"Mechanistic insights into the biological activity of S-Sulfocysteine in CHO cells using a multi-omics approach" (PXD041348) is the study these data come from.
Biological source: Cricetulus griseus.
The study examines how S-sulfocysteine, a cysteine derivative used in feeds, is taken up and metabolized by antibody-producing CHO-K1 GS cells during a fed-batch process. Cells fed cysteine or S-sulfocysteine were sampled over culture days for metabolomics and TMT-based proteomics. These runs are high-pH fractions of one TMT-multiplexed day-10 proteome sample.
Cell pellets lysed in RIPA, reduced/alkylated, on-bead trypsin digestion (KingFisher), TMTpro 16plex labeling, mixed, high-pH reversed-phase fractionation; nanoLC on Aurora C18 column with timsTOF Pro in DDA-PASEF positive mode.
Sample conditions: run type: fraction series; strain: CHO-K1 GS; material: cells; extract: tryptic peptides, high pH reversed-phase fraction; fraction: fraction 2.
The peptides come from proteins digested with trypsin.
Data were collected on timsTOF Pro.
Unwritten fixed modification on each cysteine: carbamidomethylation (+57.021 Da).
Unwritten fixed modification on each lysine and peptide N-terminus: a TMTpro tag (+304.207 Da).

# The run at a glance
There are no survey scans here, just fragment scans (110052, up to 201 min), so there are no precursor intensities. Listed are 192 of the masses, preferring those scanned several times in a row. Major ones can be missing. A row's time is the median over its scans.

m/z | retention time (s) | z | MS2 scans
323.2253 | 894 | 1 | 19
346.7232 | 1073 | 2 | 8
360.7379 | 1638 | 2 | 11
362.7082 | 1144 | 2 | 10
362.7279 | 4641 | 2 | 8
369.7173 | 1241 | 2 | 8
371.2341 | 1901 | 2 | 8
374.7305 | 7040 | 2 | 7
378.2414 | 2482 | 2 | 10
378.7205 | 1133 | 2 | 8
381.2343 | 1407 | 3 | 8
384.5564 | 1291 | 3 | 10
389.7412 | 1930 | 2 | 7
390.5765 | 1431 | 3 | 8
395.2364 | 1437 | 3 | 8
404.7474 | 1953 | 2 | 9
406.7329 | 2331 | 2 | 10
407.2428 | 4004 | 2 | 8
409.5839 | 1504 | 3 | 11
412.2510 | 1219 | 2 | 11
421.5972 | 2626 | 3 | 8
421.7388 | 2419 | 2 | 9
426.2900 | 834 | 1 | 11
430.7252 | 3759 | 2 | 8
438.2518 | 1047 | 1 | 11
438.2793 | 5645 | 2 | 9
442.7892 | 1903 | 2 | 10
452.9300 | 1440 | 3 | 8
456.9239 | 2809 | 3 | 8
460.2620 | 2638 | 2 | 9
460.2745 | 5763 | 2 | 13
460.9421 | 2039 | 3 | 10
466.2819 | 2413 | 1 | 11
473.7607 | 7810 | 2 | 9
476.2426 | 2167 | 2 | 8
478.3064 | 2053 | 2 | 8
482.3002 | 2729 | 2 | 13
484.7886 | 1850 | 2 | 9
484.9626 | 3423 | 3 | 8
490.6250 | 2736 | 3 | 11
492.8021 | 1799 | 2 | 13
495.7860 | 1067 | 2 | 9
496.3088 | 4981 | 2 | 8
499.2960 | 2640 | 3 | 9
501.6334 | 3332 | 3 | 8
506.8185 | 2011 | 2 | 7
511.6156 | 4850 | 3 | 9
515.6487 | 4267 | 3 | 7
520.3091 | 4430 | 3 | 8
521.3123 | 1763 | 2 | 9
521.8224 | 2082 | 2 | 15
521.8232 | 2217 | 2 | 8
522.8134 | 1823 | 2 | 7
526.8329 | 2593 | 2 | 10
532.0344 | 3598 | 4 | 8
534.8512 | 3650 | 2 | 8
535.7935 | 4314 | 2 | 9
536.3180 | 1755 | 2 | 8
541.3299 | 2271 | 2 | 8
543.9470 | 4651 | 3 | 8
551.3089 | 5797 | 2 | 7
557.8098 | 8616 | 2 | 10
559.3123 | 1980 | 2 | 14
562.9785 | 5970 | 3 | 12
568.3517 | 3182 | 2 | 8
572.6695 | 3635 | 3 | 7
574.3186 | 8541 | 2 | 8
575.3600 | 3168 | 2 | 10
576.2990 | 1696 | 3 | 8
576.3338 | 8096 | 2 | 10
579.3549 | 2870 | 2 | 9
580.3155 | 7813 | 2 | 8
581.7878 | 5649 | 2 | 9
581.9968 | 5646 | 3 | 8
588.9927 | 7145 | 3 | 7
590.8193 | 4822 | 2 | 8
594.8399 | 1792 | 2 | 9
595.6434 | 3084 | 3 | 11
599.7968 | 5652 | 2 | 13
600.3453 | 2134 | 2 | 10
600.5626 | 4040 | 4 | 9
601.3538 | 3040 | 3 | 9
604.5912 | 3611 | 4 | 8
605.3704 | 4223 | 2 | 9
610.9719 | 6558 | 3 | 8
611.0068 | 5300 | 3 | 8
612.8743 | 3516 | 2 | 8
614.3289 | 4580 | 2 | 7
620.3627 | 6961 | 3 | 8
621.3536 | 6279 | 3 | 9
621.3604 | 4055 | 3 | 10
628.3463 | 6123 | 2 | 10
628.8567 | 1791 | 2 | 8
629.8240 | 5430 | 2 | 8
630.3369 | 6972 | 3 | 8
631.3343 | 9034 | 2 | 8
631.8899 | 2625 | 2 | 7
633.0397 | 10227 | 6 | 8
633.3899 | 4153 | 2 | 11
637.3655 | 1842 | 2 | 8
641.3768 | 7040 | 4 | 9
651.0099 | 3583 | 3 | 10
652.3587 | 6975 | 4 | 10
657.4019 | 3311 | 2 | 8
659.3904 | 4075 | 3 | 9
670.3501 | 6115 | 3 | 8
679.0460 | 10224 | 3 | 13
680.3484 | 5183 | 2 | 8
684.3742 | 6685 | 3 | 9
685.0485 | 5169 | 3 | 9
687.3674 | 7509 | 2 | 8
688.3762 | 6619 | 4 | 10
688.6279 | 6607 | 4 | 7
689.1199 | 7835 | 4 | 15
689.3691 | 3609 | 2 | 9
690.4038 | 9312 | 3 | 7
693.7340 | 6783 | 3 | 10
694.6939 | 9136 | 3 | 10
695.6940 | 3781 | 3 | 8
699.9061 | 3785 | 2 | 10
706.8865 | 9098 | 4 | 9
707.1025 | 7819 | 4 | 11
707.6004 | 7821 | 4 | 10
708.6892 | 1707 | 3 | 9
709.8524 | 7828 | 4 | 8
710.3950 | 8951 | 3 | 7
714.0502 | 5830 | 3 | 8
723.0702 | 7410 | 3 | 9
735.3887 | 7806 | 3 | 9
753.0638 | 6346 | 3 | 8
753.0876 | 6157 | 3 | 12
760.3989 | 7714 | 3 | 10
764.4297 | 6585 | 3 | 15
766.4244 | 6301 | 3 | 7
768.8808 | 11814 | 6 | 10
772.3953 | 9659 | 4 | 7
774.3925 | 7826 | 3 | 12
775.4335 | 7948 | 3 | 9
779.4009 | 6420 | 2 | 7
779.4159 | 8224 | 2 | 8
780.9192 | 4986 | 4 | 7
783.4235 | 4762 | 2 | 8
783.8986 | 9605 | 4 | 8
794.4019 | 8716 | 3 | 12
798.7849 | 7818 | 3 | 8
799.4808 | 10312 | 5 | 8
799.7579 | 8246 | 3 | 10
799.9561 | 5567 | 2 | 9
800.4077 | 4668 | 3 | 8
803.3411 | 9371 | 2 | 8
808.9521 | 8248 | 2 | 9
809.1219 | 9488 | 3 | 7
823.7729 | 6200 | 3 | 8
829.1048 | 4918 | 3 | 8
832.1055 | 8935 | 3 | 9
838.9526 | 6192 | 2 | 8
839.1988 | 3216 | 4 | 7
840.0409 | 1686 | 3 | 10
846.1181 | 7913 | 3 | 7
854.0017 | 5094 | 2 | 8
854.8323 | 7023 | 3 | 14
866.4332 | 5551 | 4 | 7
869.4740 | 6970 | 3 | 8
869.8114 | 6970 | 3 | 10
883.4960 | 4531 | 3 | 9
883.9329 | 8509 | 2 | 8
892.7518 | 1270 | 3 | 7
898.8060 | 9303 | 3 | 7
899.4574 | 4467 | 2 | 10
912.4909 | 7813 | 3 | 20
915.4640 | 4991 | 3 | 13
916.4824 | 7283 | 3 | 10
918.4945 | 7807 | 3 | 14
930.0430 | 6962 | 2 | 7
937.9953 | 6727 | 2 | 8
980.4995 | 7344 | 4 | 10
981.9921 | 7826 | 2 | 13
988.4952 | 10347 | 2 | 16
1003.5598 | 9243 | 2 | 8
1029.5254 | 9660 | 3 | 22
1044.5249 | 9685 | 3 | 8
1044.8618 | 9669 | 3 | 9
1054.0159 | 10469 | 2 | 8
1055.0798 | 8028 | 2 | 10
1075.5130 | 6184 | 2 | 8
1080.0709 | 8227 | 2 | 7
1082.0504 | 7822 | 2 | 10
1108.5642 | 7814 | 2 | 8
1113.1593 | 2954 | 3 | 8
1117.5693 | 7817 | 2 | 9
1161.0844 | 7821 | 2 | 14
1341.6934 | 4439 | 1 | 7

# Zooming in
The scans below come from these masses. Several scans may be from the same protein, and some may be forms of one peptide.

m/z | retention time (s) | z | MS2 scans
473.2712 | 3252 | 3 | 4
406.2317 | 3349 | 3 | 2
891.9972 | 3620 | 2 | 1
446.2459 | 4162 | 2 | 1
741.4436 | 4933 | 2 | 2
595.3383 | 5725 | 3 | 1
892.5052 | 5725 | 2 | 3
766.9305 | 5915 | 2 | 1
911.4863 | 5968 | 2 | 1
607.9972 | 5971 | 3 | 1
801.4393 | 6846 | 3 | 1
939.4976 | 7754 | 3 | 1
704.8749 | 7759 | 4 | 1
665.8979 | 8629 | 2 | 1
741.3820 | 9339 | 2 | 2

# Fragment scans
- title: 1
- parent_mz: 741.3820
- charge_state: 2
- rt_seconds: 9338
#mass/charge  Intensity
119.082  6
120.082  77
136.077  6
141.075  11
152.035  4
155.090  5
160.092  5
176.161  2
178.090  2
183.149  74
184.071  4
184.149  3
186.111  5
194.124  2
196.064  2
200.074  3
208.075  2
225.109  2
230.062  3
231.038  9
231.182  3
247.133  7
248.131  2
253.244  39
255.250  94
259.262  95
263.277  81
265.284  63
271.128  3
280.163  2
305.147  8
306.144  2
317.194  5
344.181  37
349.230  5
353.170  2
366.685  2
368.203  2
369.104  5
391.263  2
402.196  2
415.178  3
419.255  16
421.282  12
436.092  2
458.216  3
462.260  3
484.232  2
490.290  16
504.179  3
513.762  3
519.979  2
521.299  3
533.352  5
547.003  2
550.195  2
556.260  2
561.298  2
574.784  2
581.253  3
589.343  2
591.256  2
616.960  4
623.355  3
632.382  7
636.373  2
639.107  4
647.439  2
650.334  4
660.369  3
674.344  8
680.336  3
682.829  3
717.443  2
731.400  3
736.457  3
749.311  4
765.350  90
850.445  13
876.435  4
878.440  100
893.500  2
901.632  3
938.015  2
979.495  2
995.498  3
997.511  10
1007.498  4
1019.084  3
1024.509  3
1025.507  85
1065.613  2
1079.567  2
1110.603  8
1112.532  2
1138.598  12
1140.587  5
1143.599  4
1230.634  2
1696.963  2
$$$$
Explained peaks: 878.440 [b(5)] | 765.350 [b(4)] | 1025.507 [b(6)] | 120.082 [imm F] | 344.181 [y(3)] | 490.290 [b(2)] | 419.255 [b(1)] | 850.445 [a(5)] | 1138.598 [b(7)] | 997.511 [a(6)] | 1110.603 [a(7)] | 247.133 [y(2)] | 650.334 [b(3)] | 1007.498 [b(6)-H2O] | 391.263 [a(1)]
Peptide candidates:
- NACDLFIPLD (almost certain)

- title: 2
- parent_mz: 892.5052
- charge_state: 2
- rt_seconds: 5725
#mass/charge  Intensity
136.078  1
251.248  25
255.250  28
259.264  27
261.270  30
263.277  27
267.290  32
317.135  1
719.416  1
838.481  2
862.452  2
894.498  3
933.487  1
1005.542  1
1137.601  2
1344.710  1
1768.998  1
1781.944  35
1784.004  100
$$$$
Explained peaks: 1784.004 [parent] | 862.452 [b(6)] | 933.487 [b(7)]
Peptide candidates:
- LGNSADALESAK (about even)

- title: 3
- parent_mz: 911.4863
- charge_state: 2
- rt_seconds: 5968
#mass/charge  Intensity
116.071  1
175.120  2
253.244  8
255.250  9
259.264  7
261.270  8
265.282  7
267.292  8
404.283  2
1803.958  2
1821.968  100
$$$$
Explained peaks: 1821.968 [parent] | 175.120 [y(1)] | 404.283 [b(1)]
Peptide candidates:
- VQTGEEGMPLSTIR (about even)

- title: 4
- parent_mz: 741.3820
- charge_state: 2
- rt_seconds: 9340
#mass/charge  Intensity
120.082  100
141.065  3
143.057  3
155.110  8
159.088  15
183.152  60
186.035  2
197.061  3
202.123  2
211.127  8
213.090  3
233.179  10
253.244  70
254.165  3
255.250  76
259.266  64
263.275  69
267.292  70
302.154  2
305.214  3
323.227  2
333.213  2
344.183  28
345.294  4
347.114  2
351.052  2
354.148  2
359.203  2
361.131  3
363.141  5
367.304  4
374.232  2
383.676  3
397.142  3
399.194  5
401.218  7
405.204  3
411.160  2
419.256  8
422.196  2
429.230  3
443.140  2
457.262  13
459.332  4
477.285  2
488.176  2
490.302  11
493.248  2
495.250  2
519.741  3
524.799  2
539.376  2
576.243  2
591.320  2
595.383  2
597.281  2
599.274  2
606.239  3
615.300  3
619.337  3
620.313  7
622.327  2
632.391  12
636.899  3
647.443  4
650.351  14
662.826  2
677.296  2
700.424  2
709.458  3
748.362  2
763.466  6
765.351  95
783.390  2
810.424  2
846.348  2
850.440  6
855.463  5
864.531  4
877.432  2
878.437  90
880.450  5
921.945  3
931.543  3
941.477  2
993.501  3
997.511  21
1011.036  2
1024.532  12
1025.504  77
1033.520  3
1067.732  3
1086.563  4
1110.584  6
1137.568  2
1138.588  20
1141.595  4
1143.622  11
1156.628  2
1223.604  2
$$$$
Same precursor as scan 1 and at about the same time. Shared peaks include scan 1's b(1), b(4), b(5), b(6), b(7) and y(3).
Explained peaks: 120.082 [imm F] | 765.351 [b(4)] | 878.437 [b(5)] | 1025.504 [b(6)] | 344.183 [y(3)] | 997.511 [a(6)] | 1138.588 [b(7)] | 457.262 [y(4)] | 419.256 [b(1)] | 850.440 [a(5)] | 305.214 [tag ion] | 622.327 [a(3)]
Peptide candidates:
- NACDLFIPLD (almost certain)

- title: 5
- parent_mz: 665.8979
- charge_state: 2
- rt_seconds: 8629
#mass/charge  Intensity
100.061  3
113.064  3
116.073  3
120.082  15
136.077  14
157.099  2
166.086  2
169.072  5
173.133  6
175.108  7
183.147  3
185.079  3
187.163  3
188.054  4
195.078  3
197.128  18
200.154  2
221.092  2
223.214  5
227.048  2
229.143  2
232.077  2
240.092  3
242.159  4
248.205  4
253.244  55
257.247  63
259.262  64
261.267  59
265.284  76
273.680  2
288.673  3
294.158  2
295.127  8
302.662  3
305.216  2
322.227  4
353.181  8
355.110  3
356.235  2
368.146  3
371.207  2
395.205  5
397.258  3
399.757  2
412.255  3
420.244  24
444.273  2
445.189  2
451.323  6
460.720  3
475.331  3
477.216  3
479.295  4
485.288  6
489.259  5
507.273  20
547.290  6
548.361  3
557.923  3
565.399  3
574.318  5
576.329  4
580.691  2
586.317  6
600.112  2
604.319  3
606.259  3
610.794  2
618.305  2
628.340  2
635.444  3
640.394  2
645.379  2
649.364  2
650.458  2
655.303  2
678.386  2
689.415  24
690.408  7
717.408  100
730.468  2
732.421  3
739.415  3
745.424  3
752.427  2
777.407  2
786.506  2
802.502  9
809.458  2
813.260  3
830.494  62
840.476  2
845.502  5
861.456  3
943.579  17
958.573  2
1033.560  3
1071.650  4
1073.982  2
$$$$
Explained peaks: 717.408 [b(4)] | 830.494 [b(5)] | 689.415 [a(4)] | 420.244 [b(1)] | 507.273 [b(2)] | 943.579 [b(6)] | 802.502 [a(5)] | 586.317 [b(3)-H2O] | 489.259 [b(2)-H2O] | 1071.650 [b(7)] | 576.329 [a(3)] | 604.319 [b(3)] | 305.216 [tag ion]
Peptide candidates:
- DSPLLLQQI (highly likely)

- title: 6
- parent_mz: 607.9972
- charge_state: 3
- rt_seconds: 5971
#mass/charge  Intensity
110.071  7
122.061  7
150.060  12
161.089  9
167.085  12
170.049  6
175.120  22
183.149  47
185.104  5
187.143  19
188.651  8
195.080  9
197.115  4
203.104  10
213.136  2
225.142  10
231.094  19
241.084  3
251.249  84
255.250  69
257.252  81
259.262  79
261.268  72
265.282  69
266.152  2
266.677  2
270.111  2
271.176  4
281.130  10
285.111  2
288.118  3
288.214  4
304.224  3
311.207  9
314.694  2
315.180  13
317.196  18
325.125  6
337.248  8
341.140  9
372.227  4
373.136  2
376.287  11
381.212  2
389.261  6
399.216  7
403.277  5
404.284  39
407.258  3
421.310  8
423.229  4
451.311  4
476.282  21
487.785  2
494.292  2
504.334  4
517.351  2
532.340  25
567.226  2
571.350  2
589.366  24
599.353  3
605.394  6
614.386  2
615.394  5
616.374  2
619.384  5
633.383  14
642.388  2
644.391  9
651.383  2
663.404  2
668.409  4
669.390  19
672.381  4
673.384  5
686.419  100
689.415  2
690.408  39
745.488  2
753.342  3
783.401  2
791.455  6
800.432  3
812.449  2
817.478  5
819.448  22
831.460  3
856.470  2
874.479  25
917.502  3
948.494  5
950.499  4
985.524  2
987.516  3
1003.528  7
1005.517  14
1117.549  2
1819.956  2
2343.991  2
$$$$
Explained peaks: 686.419 [y(6)] | 404.284 [b(1)] | 690.408 [b(4)] | 874.479 [y(8)] | 532.340 [b(2)] | 589.366 [y(5)] | 819.448 [b(5)] | 175.120 [y(1)] | 476.282 [y(4)] | 669.390 [y(6)-NH3] | 633.383 [b(3)] | 1005.517 [b(7)] | 376.287 [a(1)] | 1003.528 [y(9)] | 605.394 [a(3)] | 791.455 [a(5)] | 948.494 [b(6)] | 673.384 [b(4)-NH3] | 372.227 [y(3)-NH3] | 668.409 [y(6)-H2O] | 271.176 [y(2)-NH3] | 288.118 [internal-TGE] | 800.432 [y(7)-NH3] | 571.350 [y(5)-H2O] | 373.136 [internal-GEEG] | 856.470 [y(8)-H2O]
Peptide candidates:
- VQTGEEGMPLSTIR (almost certain)

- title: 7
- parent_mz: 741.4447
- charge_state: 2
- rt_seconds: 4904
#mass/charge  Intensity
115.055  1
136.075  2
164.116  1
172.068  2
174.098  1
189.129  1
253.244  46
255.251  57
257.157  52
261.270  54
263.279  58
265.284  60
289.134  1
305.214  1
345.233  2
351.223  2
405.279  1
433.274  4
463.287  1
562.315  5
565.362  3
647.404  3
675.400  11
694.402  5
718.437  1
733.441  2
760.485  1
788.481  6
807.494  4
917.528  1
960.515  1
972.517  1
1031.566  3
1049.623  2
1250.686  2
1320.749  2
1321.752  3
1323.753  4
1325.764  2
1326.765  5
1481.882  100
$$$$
Explained peaks: 1481.882 [parent] | 675.400 [b(3)] | 788.481 [b(4)] | 562.315 [b(2)] | 694.402 [y(3)] | 433.274 [b(1)] | 807.494 [y(4)] | 1031.566 [b(6)] | 565.362 [y(2)] | 647.404 [a(3)] | 1049.623 [y(6)] | 305.214 [tag ion] | 760.485 [a(4)] | 405.279 [a(1)] | 917.528 [b(5)]
Peptide candidates:
- QEILENK (highly likely)

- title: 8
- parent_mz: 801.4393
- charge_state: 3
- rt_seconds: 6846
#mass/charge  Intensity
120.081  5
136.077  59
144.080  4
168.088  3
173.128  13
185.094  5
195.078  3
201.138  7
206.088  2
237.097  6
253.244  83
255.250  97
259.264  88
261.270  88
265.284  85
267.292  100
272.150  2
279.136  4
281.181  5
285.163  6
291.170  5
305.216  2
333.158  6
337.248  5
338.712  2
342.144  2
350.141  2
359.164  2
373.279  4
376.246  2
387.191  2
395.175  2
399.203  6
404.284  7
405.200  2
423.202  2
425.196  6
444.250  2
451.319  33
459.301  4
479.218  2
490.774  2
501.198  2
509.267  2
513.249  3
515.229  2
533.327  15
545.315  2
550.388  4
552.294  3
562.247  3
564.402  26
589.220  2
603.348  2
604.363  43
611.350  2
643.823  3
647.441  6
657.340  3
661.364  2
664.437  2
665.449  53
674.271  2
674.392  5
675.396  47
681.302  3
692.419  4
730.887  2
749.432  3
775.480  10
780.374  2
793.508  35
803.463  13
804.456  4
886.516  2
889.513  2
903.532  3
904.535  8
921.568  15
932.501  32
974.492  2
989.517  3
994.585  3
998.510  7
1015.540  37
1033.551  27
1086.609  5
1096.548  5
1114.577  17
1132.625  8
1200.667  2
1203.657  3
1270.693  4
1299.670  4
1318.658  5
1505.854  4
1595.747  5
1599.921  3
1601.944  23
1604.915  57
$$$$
Explained peaks: 136.077 [imm Y] | 665.449 [y(3)] | 675.396 [b(4)] | 604.363 [b(3)] | 1015.540 [b(7)-H2O] | 793.508 [y(4)] | 451.319 [y(1)] | 932.501 [b(6)] | 1033.551 [b(7)] | 564.402 [y(2)] | 533.327 [b(2)] | 921.568 [y(5)] | 803.463 [b(5)] | 1132.625 [b(8)] | 904.535 [y(5)-NH3] | 404.284 [b(1)] | 647.441 [y(3)-H2O] | 1318.658 [b(10)] | 1270.693 [y(8)] | 1203.657 [b(9)] | 305.216 [tag ion]
Peptide candidates:
- VEAAQETVADYQQTIK (almost certain)

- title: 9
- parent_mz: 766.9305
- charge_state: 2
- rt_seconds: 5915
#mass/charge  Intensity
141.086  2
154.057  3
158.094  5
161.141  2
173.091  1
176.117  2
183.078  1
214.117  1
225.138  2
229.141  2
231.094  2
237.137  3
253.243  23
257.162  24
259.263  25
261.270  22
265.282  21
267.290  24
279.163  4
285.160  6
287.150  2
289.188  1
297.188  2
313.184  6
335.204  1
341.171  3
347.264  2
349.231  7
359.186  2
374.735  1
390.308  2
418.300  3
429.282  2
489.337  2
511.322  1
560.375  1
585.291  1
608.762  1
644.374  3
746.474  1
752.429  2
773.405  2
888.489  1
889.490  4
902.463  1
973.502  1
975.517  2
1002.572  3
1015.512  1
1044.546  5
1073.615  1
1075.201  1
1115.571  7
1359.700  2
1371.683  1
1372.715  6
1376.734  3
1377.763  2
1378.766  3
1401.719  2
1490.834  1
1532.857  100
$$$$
Explained peaks: 1532.857 [parent] | 1115.571 [y(11)] | 158.094 [y(1)-NH3] | 1044.546 [y(10)] | 889.490 [b(6)] | 1002.572 [b(7)] | 418.300 [b(1)] | 644.374 [y(6)] | 390.308 [a(1)] | 773.405 [y(7)] | 489.337 [b(2)] | 560.375 [b(3)] | 1073.615 [b(8)] | 973.502 [y(9)] | 902.463 [y(8)]
Peptide candidates:
- LAAAEEIATSPR (highly likely)

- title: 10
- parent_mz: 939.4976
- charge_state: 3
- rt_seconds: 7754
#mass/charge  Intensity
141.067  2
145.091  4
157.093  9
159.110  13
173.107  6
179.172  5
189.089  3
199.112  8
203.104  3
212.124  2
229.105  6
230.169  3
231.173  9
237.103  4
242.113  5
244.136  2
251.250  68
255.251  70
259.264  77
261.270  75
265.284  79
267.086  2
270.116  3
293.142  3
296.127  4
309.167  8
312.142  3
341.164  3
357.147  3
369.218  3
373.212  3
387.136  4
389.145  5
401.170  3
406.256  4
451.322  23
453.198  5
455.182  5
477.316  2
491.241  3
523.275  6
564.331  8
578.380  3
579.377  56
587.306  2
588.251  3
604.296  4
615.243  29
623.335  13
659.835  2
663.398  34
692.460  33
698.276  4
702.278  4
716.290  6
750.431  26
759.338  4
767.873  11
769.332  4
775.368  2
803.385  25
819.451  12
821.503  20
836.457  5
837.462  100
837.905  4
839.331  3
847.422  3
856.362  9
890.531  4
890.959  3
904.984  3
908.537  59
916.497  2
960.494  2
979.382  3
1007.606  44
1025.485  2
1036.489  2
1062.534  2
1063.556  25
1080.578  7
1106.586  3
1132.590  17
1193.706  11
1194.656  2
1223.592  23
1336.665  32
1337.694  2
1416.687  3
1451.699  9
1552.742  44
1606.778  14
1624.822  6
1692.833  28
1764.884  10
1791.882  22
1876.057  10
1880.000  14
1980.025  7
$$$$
Explained peaks: 837.462 [b(6)] | 908.537 [y(5)] | 579.377 [y(2)] | 1552.742 [b(12)] | 1007.606 [y(6)] | 663.398 [b(4)] | 692.460 [y(3)] | 1336.665 [b(10)] | 615.243 [internal-PECLD] | 750.431 [b(5)] | 1063.556 [b(8)] | 1223.592 [b(9)] | 451.322 [y(1)] | 1791.882 [b(15)-H2O] | 821.503 [y(4)] | 819.451 [b(6)-H2O] | 1193.706 [y(8)] | 1451.699 [b(11)] | 564.331 [b(3)] | 1980.025 [y(15)] | 716.290 [internal-PECLDT] | 389.145 [internal-CLD] | 890.531 [y(5)-H2O] | 916.497 [b(7)-H2O]
Peptide candidates:
- TASVSSPECLDTASVVSELQK (almost certain)

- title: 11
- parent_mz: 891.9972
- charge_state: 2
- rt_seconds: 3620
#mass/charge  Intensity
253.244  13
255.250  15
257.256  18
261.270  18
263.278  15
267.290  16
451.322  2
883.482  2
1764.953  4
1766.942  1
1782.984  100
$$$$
Explained peaks: 1782.984 [parent] | 883.482 [parent-NH3 2+] | 451.322 [y(1)]
Peptide candidates:
- NGETQEQLQK (about even)

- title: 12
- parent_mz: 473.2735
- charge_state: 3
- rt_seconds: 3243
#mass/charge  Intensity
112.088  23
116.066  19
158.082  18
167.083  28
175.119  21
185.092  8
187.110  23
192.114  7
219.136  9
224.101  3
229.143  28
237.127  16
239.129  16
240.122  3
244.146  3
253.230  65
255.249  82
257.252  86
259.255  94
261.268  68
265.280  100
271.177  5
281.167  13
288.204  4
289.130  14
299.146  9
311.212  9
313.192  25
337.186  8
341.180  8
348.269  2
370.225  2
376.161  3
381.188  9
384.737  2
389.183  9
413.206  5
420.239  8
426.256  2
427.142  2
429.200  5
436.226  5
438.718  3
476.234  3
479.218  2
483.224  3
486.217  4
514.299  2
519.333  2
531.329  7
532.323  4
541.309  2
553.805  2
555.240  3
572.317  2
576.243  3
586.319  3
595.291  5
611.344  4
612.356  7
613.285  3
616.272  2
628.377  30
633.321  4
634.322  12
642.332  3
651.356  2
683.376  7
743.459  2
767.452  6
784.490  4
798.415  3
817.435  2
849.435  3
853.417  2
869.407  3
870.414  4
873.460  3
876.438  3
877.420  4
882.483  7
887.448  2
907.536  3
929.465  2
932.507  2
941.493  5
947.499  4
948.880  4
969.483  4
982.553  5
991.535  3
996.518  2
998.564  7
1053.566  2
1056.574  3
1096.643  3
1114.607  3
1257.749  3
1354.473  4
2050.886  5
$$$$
Explained peaks: 628.377 [y(6)] | 112.088 [imm R-NH3] | 175.119 [y(1)] | 420.239 [b(1)] | 882.483 [y(8)-NH3] | 998.564 [y(9)] | 531.329 [y(5)] | 767.452 [y(7)-NH3] | 271.177 [y(2)-NH3] | 611.344 [y(6)-NH3] | 288.204 [y(2)] | 784.490 [y(7)] | 514.299 [y(5)-NH3]
Peptide candidates:
- DVDRPSGVIR (highly likely)

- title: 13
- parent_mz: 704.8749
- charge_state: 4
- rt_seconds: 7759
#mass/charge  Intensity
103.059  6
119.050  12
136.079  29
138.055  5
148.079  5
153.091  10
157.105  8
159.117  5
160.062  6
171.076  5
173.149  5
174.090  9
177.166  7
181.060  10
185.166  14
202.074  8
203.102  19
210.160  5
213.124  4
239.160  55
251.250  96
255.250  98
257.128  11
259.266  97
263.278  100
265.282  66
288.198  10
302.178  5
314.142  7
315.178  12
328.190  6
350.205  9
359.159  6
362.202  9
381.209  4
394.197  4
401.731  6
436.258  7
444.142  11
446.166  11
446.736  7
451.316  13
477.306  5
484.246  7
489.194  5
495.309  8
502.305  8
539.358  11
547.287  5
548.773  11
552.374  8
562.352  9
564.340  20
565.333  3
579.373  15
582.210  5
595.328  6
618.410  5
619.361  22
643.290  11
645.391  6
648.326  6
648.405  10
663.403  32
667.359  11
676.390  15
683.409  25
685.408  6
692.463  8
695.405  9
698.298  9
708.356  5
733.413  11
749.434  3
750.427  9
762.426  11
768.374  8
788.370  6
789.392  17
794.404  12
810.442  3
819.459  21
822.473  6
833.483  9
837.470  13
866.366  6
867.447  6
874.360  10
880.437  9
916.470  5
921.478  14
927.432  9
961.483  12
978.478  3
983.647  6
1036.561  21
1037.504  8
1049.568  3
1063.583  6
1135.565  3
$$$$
The same neutral mass as scan 10, in a different charge state and at about the same time. Shared peaks include scan 10's b(3), b(4), b(5), b(6), y(1), y(2) and y(3).
Explained peaks: 663.403 [b(4)] | 683.409 [y(10) 2+] | 819.459 [b(6)-H2O] | 564.340 [b(3)] | 579.373 [y(2)] | 451.316 [y(1)] | 837.470 [b(6)] | 562.352 [y(2)-NH3] | 750.427 [b(5)] | 692.463 [y(3)] | 495.309 [y(6)-H2O 2+] | 645.391 [b(4)-H2O] | 1063.583 [b(8)] | 477.306 [b(2)]
Peptide candidates:
- TASVSSPECLDTASVVSELQK (highly likely)

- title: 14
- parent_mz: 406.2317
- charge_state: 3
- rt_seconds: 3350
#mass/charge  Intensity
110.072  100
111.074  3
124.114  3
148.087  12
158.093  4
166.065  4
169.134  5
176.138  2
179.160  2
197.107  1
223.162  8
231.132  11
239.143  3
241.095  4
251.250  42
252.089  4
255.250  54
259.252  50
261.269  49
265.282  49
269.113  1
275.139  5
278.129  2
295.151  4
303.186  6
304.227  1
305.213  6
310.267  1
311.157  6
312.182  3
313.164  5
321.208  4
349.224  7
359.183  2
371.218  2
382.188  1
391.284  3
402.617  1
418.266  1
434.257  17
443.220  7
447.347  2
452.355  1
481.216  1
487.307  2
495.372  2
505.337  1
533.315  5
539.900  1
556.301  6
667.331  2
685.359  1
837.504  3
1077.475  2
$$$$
Explained peaks: 110.072 [imm H] | 434.257 [b(1)] | 443.220 [y(3)] | 305.213 [tag ion] | 556.301 [y(4)] | 533.315 [b(2)] | 295.151 [y(2)-NH3] | 158.093 [y(1)-NH3] | 111.074 [imm H isotope] | 312.182 [y(2)] | 667.331 [y(5)-NH3] | 382.188 [internal-LMH] | 505.337 [a(2)]
Peptide candidates:
- EVQLMHR (almost certain)

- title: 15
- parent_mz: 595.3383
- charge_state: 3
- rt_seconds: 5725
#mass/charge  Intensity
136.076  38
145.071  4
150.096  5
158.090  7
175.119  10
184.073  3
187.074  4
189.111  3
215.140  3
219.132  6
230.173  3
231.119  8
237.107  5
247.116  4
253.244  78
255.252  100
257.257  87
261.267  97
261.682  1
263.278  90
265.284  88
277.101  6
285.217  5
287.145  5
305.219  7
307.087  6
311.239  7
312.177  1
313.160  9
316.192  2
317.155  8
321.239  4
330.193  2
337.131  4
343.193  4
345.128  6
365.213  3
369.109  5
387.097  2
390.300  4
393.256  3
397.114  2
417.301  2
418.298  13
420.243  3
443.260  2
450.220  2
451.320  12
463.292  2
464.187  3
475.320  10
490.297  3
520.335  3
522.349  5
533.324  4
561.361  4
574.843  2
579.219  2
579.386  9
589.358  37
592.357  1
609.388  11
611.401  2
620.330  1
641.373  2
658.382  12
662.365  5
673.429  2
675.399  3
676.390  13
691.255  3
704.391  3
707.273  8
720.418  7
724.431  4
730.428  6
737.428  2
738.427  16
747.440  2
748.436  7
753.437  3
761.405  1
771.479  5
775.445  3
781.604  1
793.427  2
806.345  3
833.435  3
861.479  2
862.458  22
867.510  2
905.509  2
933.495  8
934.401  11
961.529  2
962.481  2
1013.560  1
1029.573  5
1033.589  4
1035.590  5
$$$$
Explained peaks: 589.358 [b(3)] | 862.458 [b(6)] | 738.427 [y(4)] | 676.390 [b(4)] | 418.298 [b(1)] | 451.320 [y(1)] | 658.382 [b(4)-H2O] | 609.388 [y(3)] | 475.320 [b(2)] | 933.495 [b(7)] | 720.418 [y(4)-H2O] | 390.300 [a(1)] | 261.682 [y(2) 2+] | 592.357 [y(3)-NH3]
Peptide candidates:
- LGNSADALESAK (almost certain)
Another precursor seems to contribute: LGNYVGAVQDCER/3 at m/z 595.63, with 175.119 [y(1)] | 579.219 [y(4)] | 707.273 [y(5)] | 806.345 [y(6)] | 934.401 [y(8)]

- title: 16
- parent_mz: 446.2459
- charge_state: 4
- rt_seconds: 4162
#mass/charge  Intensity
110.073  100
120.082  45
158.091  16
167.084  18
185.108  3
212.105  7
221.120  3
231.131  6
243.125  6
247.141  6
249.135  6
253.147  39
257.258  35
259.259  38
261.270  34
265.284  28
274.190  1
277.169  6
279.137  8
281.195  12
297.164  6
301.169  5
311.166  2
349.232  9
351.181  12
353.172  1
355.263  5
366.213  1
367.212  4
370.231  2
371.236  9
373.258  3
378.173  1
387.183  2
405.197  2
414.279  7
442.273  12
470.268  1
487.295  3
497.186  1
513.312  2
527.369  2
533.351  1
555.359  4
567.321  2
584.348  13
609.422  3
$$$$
Explained peaks: 110.073 [imm H] | 120.082 [imm F] | 158.091 [y(1)-NH3] | 584.348 [y(5)] | 442.273 [b(1)] | 414.279 [a(1)] | 555.359 [b(2)] | 373.258 [y(3)] | 487.295 [y(4)] | 567.321 [y(5)-NH3] | 527.369 [a(2)] | 470.268 [y(4)-NH3] | 274.190 [y(2)]
Peptide candidates:
- HLETFEHPNVVR (almost certain)

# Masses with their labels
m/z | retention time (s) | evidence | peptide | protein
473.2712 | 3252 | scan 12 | DVDRPSGVIR | Parp4
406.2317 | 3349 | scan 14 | EVQLMHR | Llgl1
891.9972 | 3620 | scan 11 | NGETQEQLQK (uncertain) | Parp4, if the peptide is right
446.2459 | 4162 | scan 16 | HLETFEHPNVVR | Cdk6
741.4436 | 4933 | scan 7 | QEILENK | Sorting and assembly machinery component 50 homolog (A0A8C2MPX0)
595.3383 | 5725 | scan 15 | LGNSADALESAK | Pex11b
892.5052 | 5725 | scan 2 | LGNSADALESAK (uncertain) | Pex11b, if the peptide is right
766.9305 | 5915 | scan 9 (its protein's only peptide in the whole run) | LAAAEEIATSPR | Uncharacterized protein C9orf142-like (G3IMC0) (rests on one peptide)
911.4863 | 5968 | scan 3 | VQTGEEGMPLSTIR (uncertain) | Cdk6, if the peptide is right
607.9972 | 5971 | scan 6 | VQTGEEGMPLSTIR | Cdk6
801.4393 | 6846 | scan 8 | VEAAQETVADYQQTIK | Dynactin subunit 1 (A0A8C2LRX9)
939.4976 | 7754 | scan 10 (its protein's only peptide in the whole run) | TASVSSPECLDTASVVSELQK | Champ1 (rests on one peptide)
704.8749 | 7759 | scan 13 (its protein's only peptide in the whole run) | TASVSSPECLDTASVVSELQK | Champ1 (rests on one peptide)
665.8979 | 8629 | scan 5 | DSPLLLQQI | Dynactin subunit 1 (A0A8C2LRX9)
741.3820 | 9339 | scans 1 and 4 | NACDLFIPLD | Pex11b

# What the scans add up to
- Scans 1, 4 and 15: 2 peptides of Peroxisomal membrane protein 11B isoform X2 (Pex11b, A0A9J7JBN6). These scans cover residues 122-133 and 273-282 of its 318 residues. Scan 2 may belong here too.
- Scans 5 and 8: 2 peptides of Dynactin subunit 1 (A0A8C2LRX9). These scans cover residues 503-518 and 1089-1097 of its 1281 residues.
- Scans 6 and 16: 2 peptides of cyclin-dependent kinase (Cdk6, A0A8C2LII0). These scans cover residues 47-60 and 67-78 of its 326 residues. Scan 3 may belong here too.